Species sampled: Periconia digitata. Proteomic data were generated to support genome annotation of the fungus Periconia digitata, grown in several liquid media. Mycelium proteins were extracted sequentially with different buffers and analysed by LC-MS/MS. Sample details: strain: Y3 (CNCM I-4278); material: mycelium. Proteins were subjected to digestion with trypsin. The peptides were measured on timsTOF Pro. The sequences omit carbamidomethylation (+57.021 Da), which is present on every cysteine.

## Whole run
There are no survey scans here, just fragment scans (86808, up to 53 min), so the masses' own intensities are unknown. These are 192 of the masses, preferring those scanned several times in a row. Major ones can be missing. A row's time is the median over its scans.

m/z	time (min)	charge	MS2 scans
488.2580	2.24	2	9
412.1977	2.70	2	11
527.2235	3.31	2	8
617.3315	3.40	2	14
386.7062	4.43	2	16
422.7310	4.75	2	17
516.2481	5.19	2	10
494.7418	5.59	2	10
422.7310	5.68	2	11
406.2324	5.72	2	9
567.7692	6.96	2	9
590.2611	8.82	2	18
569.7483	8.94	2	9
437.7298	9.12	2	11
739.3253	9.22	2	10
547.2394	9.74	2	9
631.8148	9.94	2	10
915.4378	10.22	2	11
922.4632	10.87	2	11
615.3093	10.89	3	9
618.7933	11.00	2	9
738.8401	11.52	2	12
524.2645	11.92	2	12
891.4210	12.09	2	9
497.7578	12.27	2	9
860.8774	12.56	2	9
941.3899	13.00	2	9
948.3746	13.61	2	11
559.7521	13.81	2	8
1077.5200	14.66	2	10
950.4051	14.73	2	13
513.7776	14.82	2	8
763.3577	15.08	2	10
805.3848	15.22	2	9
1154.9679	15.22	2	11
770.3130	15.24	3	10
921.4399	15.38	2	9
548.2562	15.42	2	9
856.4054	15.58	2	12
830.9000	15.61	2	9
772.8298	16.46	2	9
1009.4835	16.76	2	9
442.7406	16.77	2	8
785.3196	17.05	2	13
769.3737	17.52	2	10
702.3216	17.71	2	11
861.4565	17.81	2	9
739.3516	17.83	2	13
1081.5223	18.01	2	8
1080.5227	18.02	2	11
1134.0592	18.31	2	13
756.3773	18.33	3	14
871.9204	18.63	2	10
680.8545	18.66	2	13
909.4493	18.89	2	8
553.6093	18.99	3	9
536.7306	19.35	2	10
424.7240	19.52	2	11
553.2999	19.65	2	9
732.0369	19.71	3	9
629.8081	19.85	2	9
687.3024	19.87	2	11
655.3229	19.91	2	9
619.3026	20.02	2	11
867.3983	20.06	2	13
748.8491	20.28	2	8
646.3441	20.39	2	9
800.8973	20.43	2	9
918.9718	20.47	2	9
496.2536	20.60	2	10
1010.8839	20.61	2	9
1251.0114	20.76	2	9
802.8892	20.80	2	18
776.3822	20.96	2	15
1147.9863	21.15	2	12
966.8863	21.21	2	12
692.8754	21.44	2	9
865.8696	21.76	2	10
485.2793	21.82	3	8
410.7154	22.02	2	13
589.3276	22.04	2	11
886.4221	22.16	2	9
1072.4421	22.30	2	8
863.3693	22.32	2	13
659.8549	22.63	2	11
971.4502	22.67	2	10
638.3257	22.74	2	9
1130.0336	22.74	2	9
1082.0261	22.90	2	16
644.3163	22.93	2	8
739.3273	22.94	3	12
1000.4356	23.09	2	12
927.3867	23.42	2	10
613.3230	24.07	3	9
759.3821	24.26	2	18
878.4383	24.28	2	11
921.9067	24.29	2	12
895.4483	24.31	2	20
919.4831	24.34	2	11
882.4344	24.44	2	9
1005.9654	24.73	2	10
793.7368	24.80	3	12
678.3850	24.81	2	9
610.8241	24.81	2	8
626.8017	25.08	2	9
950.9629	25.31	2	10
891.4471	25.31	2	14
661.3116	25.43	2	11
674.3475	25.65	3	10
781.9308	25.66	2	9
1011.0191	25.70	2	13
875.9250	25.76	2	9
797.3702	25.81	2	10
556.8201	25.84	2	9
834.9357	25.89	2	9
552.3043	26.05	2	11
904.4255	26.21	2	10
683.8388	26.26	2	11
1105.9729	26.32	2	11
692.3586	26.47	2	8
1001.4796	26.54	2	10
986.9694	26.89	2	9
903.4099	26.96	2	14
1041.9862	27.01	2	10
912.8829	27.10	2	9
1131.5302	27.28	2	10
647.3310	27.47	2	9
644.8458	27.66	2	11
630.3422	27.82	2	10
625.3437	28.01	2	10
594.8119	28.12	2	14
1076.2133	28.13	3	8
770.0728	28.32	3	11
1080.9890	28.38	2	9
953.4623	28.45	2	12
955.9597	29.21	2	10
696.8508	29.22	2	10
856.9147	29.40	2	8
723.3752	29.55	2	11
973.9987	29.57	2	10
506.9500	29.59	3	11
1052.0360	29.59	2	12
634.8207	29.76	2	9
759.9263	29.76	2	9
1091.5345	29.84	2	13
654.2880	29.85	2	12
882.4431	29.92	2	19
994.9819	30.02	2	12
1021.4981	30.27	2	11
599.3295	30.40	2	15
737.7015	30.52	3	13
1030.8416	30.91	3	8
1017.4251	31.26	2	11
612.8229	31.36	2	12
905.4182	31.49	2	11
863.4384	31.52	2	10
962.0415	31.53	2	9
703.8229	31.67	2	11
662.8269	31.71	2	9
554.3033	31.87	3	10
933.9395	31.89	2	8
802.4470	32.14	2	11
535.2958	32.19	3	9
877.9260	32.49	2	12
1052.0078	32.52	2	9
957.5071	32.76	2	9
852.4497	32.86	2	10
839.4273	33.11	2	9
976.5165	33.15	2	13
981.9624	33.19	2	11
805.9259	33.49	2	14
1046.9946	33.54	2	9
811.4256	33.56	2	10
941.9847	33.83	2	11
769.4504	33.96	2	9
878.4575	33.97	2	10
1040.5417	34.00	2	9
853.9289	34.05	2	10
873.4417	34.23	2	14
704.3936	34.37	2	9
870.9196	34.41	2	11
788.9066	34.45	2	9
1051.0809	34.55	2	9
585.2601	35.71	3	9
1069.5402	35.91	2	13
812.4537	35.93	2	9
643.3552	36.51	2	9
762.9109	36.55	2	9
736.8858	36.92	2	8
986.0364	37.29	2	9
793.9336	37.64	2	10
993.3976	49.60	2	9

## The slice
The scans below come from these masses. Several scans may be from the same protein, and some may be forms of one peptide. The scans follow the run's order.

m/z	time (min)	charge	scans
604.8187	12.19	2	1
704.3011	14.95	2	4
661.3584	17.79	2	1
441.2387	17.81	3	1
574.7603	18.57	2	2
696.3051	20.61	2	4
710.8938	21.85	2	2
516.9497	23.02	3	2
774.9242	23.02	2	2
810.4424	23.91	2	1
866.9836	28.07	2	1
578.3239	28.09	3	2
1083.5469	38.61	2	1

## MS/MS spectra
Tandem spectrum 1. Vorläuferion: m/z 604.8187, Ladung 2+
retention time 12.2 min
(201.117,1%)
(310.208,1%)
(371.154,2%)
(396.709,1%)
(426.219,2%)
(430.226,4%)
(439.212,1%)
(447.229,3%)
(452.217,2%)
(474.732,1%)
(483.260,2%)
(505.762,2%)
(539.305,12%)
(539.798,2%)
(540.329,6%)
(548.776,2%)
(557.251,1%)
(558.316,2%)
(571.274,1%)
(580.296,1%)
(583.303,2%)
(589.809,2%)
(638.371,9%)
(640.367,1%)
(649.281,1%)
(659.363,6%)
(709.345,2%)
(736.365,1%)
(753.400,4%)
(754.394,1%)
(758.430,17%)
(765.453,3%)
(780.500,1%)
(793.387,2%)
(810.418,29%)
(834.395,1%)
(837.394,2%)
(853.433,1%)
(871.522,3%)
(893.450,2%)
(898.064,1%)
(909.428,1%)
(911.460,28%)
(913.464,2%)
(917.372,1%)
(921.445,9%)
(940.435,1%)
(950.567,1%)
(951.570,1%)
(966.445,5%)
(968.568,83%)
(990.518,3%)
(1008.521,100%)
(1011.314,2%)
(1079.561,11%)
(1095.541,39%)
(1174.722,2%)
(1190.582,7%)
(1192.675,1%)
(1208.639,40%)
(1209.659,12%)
Possible sequences:
1) ISPTGDVINHR 0.99
From: Cyanide hydratase (PDIGIT_LOCUS6106, A0A9W4UBP4)
Ions assigned: y9 = 1008.521; prec = 1208.639; y10 = 1095.541; y7 = 810.418; y8 = 911.460; y4 = 539.305; y5 = 638.371; y6 = 753.400; y8-H2O^2+ = 447.229; y9-H2O = 990.518; y8-H2O = 893.450; internal-PTGD = 371.154; internal-PTGDVI = 583.303; y3 = 426.219; y7-NH3 = 793.387; b6 = 571.274; y6-NH3 = 736.365; y7-H2O^2+ = 396.709

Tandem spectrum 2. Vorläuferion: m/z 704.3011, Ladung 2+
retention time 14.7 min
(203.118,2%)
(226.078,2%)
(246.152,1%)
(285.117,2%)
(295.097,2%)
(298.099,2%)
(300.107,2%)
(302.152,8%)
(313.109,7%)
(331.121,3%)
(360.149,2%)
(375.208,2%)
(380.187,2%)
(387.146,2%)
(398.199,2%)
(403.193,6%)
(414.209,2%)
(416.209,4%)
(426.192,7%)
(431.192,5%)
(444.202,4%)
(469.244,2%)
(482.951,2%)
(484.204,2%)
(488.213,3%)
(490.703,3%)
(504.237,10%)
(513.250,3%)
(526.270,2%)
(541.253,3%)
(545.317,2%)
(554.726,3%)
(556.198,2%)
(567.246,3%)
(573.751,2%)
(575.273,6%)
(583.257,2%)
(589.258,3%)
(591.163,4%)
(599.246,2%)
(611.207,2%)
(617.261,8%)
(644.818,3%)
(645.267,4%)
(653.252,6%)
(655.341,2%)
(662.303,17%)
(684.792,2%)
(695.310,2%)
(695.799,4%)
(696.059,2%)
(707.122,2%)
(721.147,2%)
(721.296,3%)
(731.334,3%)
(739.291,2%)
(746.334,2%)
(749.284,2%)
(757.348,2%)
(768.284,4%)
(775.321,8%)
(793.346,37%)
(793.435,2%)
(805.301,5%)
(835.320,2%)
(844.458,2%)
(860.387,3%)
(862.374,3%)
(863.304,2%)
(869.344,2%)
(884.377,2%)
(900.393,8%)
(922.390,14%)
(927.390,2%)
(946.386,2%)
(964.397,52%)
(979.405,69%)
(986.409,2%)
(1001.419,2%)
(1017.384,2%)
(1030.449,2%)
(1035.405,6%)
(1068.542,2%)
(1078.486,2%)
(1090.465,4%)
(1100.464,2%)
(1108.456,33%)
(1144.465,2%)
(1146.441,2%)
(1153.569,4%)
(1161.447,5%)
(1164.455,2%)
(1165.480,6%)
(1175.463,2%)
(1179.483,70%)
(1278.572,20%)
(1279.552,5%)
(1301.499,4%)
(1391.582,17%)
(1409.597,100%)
Possible sequences:
1) ENSLPVDSDEM(+15.99)R 0.99
From: Cyanide hydratase (PDIGIT_LOCUS6106, A0A9W4UBP4)
Ions assigned: y8 = 964.397; y11 = 1278.572; y8-CH4SO = 900.393; b4-H2O = 426.192; b3-H2O = 313.109; y5 = 653.252; prec-NH3^2+ = 695.799; y6 = 768.284; b4 = 444.202; a4 = 416.209; b5 = 541.253; b3 = 331.121; y8-H2O = 946.386; y10-H2O^2+ = 573.751; b2-H2O = 226.078; prec-H2O^2+ = 695.310
Apparently also in the isolation window: MVAEGEMSAEEAR, 2+, precursor 705.30. Ions: y2 = 246.152; b3 = 302.152; b4 = 431.192; b5 = 488.213; y4 = 504.237; y5 = 575.273; y6 = 662.303; y7 = 793.346; y8 = 922.390; y9 = 979.405; b10 = 1035.405; y10 = 1108.456; y11 = 1179.483

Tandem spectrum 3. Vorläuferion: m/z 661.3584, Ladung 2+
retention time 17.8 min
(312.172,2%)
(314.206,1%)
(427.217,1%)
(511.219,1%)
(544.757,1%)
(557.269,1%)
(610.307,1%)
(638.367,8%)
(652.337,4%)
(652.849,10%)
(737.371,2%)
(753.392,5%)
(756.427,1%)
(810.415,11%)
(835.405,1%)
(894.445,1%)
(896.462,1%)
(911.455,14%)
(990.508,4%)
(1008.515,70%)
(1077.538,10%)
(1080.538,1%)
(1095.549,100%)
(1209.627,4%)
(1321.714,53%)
Relative to scan 1, the neutral mass is about 113.08 Da heavier. The peaks in common include scan 1's y5, y6, y7, y8, y9 and y10.
Possible sequences:
1) LISPTGDVINHR 0.99
From: Cyanide hydratase (PDIGIT_LOCUS6106, A0A9W4UBP4)
Ions assigned: y10 = 1095.549; y9 = 1008.515; prec = 1321.714; y8 = 911.455; y7 = 810.415; y10-H2O = 1077.538; prec-NH3^2+ = 652.849; y5 = 638.367; y6 = 753.392; y9-H2O = 990.508; y2 = 312.172; b3 = 314.206; y8-NH3 = 894.445

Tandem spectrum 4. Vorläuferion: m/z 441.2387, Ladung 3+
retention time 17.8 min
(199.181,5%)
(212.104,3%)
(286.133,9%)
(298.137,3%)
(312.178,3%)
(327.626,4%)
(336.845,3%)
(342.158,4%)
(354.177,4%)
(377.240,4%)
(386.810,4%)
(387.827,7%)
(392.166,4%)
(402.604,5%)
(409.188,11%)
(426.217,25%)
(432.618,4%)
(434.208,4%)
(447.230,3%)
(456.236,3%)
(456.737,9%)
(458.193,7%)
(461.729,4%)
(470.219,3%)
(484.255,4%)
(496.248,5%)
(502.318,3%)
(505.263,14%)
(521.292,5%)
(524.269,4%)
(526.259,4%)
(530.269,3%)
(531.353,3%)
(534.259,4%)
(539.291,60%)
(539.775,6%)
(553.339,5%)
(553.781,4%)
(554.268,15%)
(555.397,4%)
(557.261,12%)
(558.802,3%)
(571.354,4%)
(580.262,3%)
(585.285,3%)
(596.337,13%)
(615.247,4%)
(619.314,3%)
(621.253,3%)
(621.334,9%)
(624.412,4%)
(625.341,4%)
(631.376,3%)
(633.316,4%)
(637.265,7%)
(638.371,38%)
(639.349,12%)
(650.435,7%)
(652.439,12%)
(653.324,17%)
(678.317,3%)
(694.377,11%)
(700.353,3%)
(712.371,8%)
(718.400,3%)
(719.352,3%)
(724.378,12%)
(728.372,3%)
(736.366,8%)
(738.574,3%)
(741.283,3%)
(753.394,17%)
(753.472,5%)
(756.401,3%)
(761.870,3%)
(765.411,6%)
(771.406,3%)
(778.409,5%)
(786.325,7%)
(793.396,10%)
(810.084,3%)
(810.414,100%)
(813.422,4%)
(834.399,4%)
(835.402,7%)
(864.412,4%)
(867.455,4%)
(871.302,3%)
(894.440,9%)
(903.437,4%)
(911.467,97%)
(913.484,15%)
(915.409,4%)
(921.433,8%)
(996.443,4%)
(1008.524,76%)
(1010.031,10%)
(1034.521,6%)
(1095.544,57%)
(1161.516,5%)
Same neutral mass as scan 3, at another charge and at about the same time. Shared peaks include that scan's y2, y5, y6, y7, y8, y9 and y10.
Possible sequences:
1) LISPTGDVINHR 0.99
From: Cyanide hydratase (PDIGIT_LOCUS6106, A0A9W4UBP4)
Ions assigned: y7 = 810.414; y8 = 911.467; y9 = 1008.524; y10 = 1095.544; y5 = 638.371; y3 = 426.217; y6 = 753.394; y3-NH3 = 409.188; y7-NH3 = 793.396; y8-NH3 = 894.440; y5-NH3 = 621.334; y6-NH3 = 736.366; y10-NH3^2+ = 539.775; b8-H2O = 765.411; y4-H2O = 521.292; y9-NH3^2+ = 496.248; a2 = 199.181; y8-H2O^2+ = 447.230; y9^3+ = 336.845; y8^2+ = 456.236; y2 = 312.178; internal-PTGDV = 470.219

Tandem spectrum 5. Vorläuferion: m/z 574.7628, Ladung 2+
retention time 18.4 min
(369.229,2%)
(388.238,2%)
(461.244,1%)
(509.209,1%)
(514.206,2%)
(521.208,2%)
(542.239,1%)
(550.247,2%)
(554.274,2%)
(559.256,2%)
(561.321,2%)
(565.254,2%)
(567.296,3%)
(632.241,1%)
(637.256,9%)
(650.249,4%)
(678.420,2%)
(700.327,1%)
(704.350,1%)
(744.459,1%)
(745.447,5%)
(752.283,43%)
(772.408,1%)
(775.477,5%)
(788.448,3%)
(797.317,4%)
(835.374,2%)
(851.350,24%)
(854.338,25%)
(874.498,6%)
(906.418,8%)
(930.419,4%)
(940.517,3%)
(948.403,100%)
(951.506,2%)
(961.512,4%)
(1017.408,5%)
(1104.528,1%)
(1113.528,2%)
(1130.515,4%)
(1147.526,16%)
Possible sequences:
1) SLPVDSDEMR 0.60
2) something else 0.40
From: Cyanide hydratase (PDIGIT_LOCUS6106, A0A9W4UBP4), if the peptide is right
Ions assigned: y8 = 948.403; y6 = 752.283; y7 = 851.350; y5 = 637.256

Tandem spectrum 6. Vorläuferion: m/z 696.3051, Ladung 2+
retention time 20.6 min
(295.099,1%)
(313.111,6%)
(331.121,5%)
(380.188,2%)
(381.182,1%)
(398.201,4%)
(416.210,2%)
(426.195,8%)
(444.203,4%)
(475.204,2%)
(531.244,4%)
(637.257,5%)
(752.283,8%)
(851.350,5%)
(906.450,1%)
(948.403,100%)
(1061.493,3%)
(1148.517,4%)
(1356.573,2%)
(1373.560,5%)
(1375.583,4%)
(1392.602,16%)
Relative to scan 2, the neutral mass is about 15.99 Da lighter. Recurring here: scan 2's b3 and b4. Moved by the same mass: that scan's y5 to 637.257, y6 to 752.283, y8 to 948.403.
Possible sequences:
1) ENSLPVDSDEMR 0.99
From: Cyanide hydratase (PDIGIT_LOCUS6106, A0A9W4UBP4)
Ions assigned: y8 = 948.403; y6 = 752.283; b4-H2O = 426.195; b3-H2O = 313.111; b3 = 331.121; y7 = 851.350; y5 = 637.257; b4 = 444.203; y10 = 1148.517; y9^2+ = 531.244; y9 = 1061.493; a4 = 416.210

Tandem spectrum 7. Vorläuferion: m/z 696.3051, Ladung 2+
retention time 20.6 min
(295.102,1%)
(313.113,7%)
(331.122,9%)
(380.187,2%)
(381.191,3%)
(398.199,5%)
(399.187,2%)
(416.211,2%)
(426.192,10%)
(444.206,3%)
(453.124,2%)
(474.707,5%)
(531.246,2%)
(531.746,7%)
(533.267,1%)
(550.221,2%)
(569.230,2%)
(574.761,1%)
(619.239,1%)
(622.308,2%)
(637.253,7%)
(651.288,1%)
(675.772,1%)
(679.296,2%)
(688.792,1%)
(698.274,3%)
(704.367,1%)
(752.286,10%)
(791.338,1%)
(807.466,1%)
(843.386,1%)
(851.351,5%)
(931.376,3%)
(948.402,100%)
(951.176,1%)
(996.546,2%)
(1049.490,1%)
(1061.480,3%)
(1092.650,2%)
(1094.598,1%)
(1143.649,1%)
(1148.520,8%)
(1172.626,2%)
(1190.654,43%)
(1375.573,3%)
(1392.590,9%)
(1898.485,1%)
Same precursor as scan 6 and at about the same time. The peaks in common include scan 6's b4, y5, y6, y7, y8, y9, y9^2+ and y10.
Possible sequences:
1) ENSLPVDSDEMR 0.99
From: Cyanide hydratase (PDIGIT_LOCUS6106, A0A9W4UBP4)
Ions assigned: y8 = 948.402; y6 = 752.286; b4-H2O = 426.192; b3 = 331.122; y10 = 1148.520; b3-H2O = 313.113; y5 = 637.253; y8^2+ = 474.707; y7 = 851.351; y8-NH3 = 931.376; b4 = 444.206; y9 = 1061.480; a4 = 416.211; y4 = 550.221; y9^2+ = 531.246; internal-PVDS = 399.187; b6-H2O = 622.308; y5-H2O = 619.239; y10^2+ = 574.761

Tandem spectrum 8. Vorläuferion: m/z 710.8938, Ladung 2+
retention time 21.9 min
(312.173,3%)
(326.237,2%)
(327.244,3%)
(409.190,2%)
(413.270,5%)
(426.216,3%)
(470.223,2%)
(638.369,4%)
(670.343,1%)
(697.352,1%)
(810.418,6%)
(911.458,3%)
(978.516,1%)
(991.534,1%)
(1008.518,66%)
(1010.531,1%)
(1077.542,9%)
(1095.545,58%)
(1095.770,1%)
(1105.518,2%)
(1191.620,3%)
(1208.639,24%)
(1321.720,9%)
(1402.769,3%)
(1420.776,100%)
Against scan 3, the neutral mass is about 99.07 Da heavier. Recurring here: scan 3's y2, y5, y7, y8, y9 and y10. Shifted by that mass: scan 3's b3 to 413.270 (b4 here).
Possible sequences:
1) VLISPTGDVINHR 0.99
From: Cyanide hydratase (PDIGIT_LOCUS6106, A0A9W4UBP4)
Ions assigned: prec = 1420.776; y9 = 1008.518; y10 = 1095.545; y11 = 1208.639; y10-H2O = 1077.542; y12 = 1321.720; y7 = 810.418; b4 = 413.270; y5 = 638.369; y3 = 426.216; y2 = 312.173; y8 = 911.458; y11-NH3 = 1191.620; internal-PTGDV = 470.223; y3-NH3 = 409.190; b3 = 326.237

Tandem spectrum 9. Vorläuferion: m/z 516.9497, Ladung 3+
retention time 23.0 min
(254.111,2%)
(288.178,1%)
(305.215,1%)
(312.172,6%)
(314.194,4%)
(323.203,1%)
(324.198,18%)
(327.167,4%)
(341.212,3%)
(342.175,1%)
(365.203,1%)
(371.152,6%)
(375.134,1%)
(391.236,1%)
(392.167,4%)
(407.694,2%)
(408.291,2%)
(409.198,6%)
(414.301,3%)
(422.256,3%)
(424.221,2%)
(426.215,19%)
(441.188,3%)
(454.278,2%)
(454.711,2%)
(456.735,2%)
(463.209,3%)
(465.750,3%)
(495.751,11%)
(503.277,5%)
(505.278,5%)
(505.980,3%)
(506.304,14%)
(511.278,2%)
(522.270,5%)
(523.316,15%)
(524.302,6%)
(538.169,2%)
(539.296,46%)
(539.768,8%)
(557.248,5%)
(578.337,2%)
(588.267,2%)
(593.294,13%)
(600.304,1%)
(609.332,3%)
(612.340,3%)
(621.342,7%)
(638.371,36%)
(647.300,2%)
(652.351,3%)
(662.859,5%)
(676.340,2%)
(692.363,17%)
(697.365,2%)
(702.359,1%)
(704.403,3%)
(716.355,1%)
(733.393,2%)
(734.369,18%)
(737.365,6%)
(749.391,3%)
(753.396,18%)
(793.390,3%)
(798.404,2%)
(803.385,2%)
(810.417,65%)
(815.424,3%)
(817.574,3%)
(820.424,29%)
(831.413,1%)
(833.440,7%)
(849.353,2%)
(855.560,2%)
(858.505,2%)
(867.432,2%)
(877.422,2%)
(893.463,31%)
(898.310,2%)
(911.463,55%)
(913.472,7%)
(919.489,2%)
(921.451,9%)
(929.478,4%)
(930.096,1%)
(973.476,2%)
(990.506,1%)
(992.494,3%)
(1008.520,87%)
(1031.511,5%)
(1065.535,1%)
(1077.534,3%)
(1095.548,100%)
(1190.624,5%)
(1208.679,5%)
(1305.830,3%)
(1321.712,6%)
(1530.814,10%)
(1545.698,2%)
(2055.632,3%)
Compared with scan 8, the neutral mass is about 128.05 Da heavier. Recurring here: that scan's y2, y3, y5, y7, y8, y9, y10 and y12.
Possible sequences:
1) QVLISPTGDVINHR 0.99
From: Cyanide hydratase (PDIGIT_LOCUS6106, A0A9W4UBP4)
Ions assigned: y10 = 1095.548; y9 = 1008.520; y7 = 810.417; y8 = 911.463; y4 = 539.296; y5 = 638.371; b9-H2O = 893.463; y3 = 426.215; y6 = 753.396; b5-H2O = 523.316; y9-H2O^2+ = 495.751; y10-NH3^2+ = 539.768; y5-NH3 = 621.342; y12 = 1321.712; y2 = 312.172; internal-PTGD = 371.152; b5-NH3 = 524.302; y3-NH3 = 409.198; y11-H2O = 1190.624; y4-NH3 = 522.270; y10-H2O = 1077.534; y12-H2O^2+ = 652.351; b3 = 341.212; y7-NH3 = 793.390; prec-NH3^3+ = 511.278; b3-H2O = 323.203; y9-H2O = 990.506

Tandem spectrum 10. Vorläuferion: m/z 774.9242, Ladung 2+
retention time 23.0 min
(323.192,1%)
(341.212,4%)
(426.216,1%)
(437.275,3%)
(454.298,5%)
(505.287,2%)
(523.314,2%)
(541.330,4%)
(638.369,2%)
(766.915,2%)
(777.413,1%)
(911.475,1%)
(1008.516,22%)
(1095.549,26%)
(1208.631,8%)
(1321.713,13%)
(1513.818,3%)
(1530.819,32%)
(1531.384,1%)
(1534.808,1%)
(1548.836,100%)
Same neutral mass as scan 9, in a different charge state and at about the same time. Shared peaks include that scan's b3, y3, y5, y9, y10 and y12.
Possible sequences:
1) QVLISPTGDVINHR 0.90
From: Cyanide hydratase (PDIGIT_LOCUS6106, A0A9W4UBP4)
Ions assigned: prec = 1548.836; y10 = 1095.549; y9 = 1008.516; y12 = 1321.713; y11 = 1208.631; b4 = 454.298; b5 = 541.330; b3 = 341.212; b4-NH3 = 437.275; b5-H2O = 523.314; y5 = 638.369; y3 = 426.216; b9 = 911.475

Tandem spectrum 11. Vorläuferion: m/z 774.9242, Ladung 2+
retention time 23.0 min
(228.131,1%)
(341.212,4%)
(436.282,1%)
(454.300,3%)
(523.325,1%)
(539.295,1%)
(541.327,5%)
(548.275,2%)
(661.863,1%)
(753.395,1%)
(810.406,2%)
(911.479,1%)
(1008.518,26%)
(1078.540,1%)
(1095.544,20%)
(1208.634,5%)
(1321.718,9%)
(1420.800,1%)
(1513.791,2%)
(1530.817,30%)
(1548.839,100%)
The same precursor as scan 10 and at about the same time. The peaks in common include scan 10's b3, b4, b5, b9, y9, y10, y11 and y12.
Possible sequences:
1) QVLISPTGDVINHR 0.99
From: Cyanide hydratase (PDIGIT_LOCUS6106, A0A9W4UBP4)
Ions assigned: prec = 1548.839; y9 = 1008.518; y10 = 1095.544; y12 = 1321.718; b5 = 541.327; y11 = 1208.634; b3 = 341.212; b4 = 454.300; y10^2+ = 548.275; y7 = 810.406; y13 = 1420.800; b2 = 228.131; y10-NH3 = 1078.540; b5-H2O = 523.325; y4 = 539.295; b9 = 911.479; y6 = 753.395; b4-H2O = 436.282

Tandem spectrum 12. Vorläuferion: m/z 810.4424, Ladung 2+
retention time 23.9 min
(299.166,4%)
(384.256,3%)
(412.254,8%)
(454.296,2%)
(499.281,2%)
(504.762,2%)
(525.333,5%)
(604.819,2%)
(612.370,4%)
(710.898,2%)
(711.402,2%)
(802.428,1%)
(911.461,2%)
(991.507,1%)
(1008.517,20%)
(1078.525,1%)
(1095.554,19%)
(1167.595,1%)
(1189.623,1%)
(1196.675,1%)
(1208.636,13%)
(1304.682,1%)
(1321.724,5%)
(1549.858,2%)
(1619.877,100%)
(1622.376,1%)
Relative to scan 10, this peptide measures about 71.04 Da heavier. Recurring here: that scan's y9, y10, y11 and y12. Moved by the same mass: scan 10's b3 to 412.254 (b4 here), b4 to 525.333 (b5 here), b5 to 612.370 (b6 here).
Possible sequences:
1) AQVLISPTGDVINHR 0.90
From: Cyanide hydratase (PDIGIT_LOCUS6106, A0A9W4UBP4)
Ions assigned: prec = 1619.877; y9 = 1008.517; y10 = 1095.554; y11 = 1208.636; b4 = 412.254; b5 = 525.333; y12 = 1321.724; b3 = 299.166; b6 = 612.370; a4 = 384.256; y13^2+ M+1 = 711.402; y8 = 911.461; y11^2+ = 604.819; y9^2+ = 504.762; y13^2+ = 710.898; y12-NH3 = 1304.682; y9-NH3 = 991.507; y10-NH3 = 1078.525

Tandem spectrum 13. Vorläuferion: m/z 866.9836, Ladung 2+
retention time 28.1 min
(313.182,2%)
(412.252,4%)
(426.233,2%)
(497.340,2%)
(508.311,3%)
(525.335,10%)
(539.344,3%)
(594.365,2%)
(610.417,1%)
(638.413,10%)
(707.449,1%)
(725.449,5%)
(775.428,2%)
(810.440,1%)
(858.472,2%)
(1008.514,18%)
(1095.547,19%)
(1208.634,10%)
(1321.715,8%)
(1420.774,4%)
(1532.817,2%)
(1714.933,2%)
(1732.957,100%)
Relative to scan 12, this peptide measures about 113.08 Da heavier. Shared peaks include that scan's y9, y10, y11 and y12. Moved by the same mass: that scan's b3 to 412.252 (b4 here), b4 to 525.335 (b5 here), b5 to 638.413 (b6 here), b6 to 725.449 (b7 here).
Possible sequences:
1) LAQVLISPTGDVINHR 0.90
From: Cyanide hydratase (PDIGIT_LOCUS6106, A0A9W4UBP4)
Ions assigned: prec = 1732.957; y10 = 1095.547; y9 = 1008.514; b5 = 525.335; y11 = 1208.634; b6 = 638.413; y12 = 1321.715; b7 = 725.449; b4 = 412.252; y13 = 1420.774; b5-NH3 = 508.311; b3 = 313.182; prec-NH3^2+ = 858.472; a5 = 497.340; y15^2+ = 810.440

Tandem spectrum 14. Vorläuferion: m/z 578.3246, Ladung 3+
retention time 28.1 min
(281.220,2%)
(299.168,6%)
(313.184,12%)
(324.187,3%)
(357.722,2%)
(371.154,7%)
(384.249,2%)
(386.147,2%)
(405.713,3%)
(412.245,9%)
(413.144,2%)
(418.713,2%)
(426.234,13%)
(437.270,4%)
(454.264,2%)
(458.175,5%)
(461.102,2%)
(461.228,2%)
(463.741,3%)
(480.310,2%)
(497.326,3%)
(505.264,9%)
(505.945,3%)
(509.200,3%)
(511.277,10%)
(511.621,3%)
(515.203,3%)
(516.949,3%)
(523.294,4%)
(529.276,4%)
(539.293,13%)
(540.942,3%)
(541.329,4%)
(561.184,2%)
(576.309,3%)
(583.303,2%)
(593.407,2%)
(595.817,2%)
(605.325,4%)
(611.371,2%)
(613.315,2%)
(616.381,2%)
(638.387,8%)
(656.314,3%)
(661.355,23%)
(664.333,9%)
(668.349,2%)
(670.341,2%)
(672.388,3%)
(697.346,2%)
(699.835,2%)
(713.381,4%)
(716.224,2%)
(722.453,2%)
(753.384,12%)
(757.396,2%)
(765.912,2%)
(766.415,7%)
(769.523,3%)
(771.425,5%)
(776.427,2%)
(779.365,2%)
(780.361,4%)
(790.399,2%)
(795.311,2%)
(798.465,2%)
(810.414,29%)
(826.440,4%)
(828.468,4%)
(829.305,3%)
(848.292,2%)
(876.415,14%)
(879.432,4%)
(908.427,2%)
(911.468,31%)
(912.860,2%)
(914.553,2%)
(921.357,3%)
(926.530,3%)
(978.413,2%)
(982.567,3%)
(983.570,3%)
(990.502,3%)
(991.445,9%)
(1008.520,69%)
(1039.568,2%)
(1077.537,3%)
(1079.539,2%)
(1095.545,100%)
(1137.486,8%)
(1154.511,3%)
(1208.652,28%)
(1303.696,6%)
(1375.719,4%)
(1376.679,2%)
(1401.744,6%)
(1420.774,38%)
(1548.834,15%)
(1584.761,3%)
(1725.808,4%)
The same neutral mass as scan 13, at another charge and at about the same time. Shared peaks include scan 13's b3, b4, y9, y10, y11 and y13.
Possible sequences:
1) LAQVLISPTGDVINHR 0.99
From: Cyanide hydratase (PDIGIT_LOCUS6106, A0A9W4UBP4)
Ions assigned: y10 = 1095.545; y9 = 1008.520; y13 = 1420.774; y8 = 911.468; y7 = 810.414; y11 = 1208.652; y12^2+ = 661.355; y14 = 1548.834; y4 = 539.293; b3 = 313.184; y6 = 753.384; b4 = 412.245; y14-NH3^2+ = 766.415; internal-PTGD = 371.154; y12-H2O = 1303.696; internal-AQV = 299.168; b15-NH3^2+ = 771.425; y7^2+ = 405.713; y10-H2O = 1077.537; y9-H2O = 990.502; y14^3+ = 516.949; y11-H2O^2+ = 595.817; y14-H2O^2+ = 765.912; internal-PTGDVI = 583.303

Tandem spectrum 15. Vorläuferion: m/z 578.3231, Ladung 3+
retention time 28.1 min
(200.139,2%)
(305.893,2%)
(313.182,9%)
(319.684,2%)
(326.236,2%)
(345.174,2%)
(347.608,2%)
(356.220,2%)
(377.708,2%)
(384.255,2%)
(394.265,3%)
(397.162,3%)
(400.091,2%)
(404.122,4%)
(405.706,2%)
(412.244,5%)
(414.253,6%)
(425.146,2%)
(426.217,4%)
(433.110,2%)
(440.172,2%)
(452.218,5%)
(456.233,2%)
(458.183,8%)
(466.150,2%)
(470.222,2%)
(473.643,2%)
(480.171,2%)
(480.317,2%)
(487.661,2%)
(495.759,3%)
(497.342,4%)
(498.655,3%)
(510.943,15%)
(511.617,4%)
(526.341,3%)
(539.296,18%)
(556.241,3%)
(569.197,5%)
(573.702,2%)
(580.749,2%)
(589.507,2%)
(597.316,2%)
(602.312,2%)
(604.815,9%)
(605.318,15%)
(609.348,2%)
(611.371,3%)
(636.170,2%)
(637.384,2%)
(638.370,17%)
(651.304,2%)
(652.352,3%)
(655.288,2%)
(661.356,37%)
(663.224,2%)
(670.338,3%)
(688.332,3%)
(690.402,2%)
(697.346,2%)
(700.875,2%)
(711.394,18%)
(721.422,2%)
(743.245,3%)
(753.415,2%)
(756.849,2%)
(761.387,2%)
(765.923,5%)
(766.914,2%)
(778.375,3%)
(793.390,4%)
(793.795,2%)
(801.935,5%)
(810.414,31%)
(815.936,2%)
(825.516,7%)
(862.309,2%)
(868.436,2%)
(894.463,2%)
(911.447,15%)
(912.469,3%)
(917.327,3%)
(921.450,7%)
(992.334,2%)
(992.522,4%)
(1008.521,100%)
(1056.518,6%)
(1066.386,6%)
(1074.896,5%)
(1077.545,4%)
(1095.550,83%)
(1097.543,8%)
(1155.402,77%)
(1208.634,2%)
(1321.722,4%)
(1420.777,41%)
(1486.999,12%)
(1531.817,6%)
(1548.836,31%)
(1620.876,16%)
Same precursor as scan 14 and at about the same time. Shared peaks include scan 14's y7^2+, y8, y9, y10, y11, y12^2+, y13 and y14.
Possible sequences:
1) LAQVLISPTGDVINHR 0.99
From: Cyanide hydratase (PDIGIT_LOCUS6106, A0A9W4UBP4)
Ions assigned: y9 = 1008.521; y10 = 1095.550; y13 = 1420.777; y12^2+ = 661.356; y14 = 1548.836; y7 = 810.414; y4 = 539.296; y5 = 638.370; y8 = 911.447; y11^2+ = 604.815; b3 = 313.182; y14-NH3 = 1531.817; y14-H2O^2+ = 765.923; b4 = 412.244; y15-NH3^2+ = 801.935; y3 = 426.217; y12 = 1321.722; y7-NH3 = 793.390; y10-H2O = 1077.545; y9-H2O^2+ = 495.759; y12-H2O^2+ = 652.352; internal-PTGDV = 470.222; y7^2+ = 405.706; y5^2+ = 319.684; y11 = 1208.634; y6 = 753.415; y8^2+ = 456.233; a4 = 384.255

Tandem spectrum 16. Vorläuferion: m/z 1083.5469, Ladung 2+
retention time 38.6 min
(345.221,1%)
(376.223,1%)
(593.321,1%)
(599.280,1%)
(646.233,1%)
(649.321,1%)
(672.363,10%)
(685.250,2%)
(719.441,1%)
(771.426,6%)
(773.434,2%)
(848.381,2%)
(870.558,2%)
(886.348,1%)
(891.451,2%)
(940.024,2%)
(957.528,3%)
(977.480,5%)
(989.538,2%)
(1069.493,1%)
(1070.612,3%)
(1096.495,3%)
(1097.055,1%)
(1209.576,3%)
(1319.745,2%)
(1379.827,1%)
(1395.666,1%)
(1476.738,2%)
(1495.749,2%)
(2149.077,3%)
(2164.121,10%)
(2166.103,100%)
Possible sequences:
1) LVYGDGAGDTFLSVVPTELGR 0.90
From: Cyanide hydratase (PDIGIT_LOCUS6106, A0A9W4UBP4)
Ions assigned: prec = 2166.103; y6 = 672.363; y7 = 771.426; y19^2+ = 977.480; b11 = 1096.495; b12 = 1209.576; y9 = 957.528; y10 = 1070.612; b9 = 848.381; b15-H2O = 1476.738; b3 = 376.223; y3 = 345.221; b14 = 1395.666

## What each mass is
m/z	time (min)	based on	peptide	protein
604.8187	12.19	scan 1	ISPTGDVINHR	Cyanide hydratase (A0A9W4UBP4)
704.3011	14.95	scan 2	ENSLPVDSDEM(+15.99)R	Cyanide hydratase (A0A9W4UBP4)
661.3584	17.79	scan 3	LISPTGDVINHR	Cyanide hydratase (A0A9W4UBP4)
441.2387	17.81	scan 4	LISPTGDVINHR	Cyanide hydratase (A0A9W4UBP4)
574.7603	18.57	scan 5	SLPVDSDEMR (uncertain)	Cyanide hydratase (A0A9W4UBP4), if the peptide is right
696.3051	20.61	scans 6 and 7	ENSLPVDSDEMR	Cyanide hydratase (A0A9W4UBP4)
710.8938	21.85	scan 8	VLISPTGDVINHR	Cyanide hydratase (A0A9W4UBP4)
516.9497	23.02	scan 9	QVLISPTGDVINHR	Cyanide hydratase (A0A9W4UBP4)
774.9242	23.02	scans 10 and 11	QVLISPTGDVINHR	Cyanide hydratase (A0A9W4UBP4)
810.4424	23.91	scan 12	AQVLISPTGDVINHR	Cyanide hydratase (A0A9W4UBP4)
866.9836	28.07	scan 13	LAQVLISPTGDVINHR	Cyanide hydratase (A0A9W4UBP4)
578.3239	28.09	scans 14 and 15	LAQVLISPTGDVINHR	Cyanide hydratase (A0A9W4UBP4)
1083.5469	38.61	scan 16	LVYGDGAGDTFLSVVPTELGR	Cyanide hydratase (A0A9W4UBP4)

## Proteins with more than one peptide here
- Scans 1, 2, 3, 4, 6, 7, 8, 9, 10, 11, 12, 13, 14, 15 and 16: 8 peptides of Cyanide hydratase (PDIGIT_LOCUS6106, A0A9W4UBP4). These scans cover residues 73-84, 111-126 and 137-157 of its 369 residues. Scan 5 may belong here too.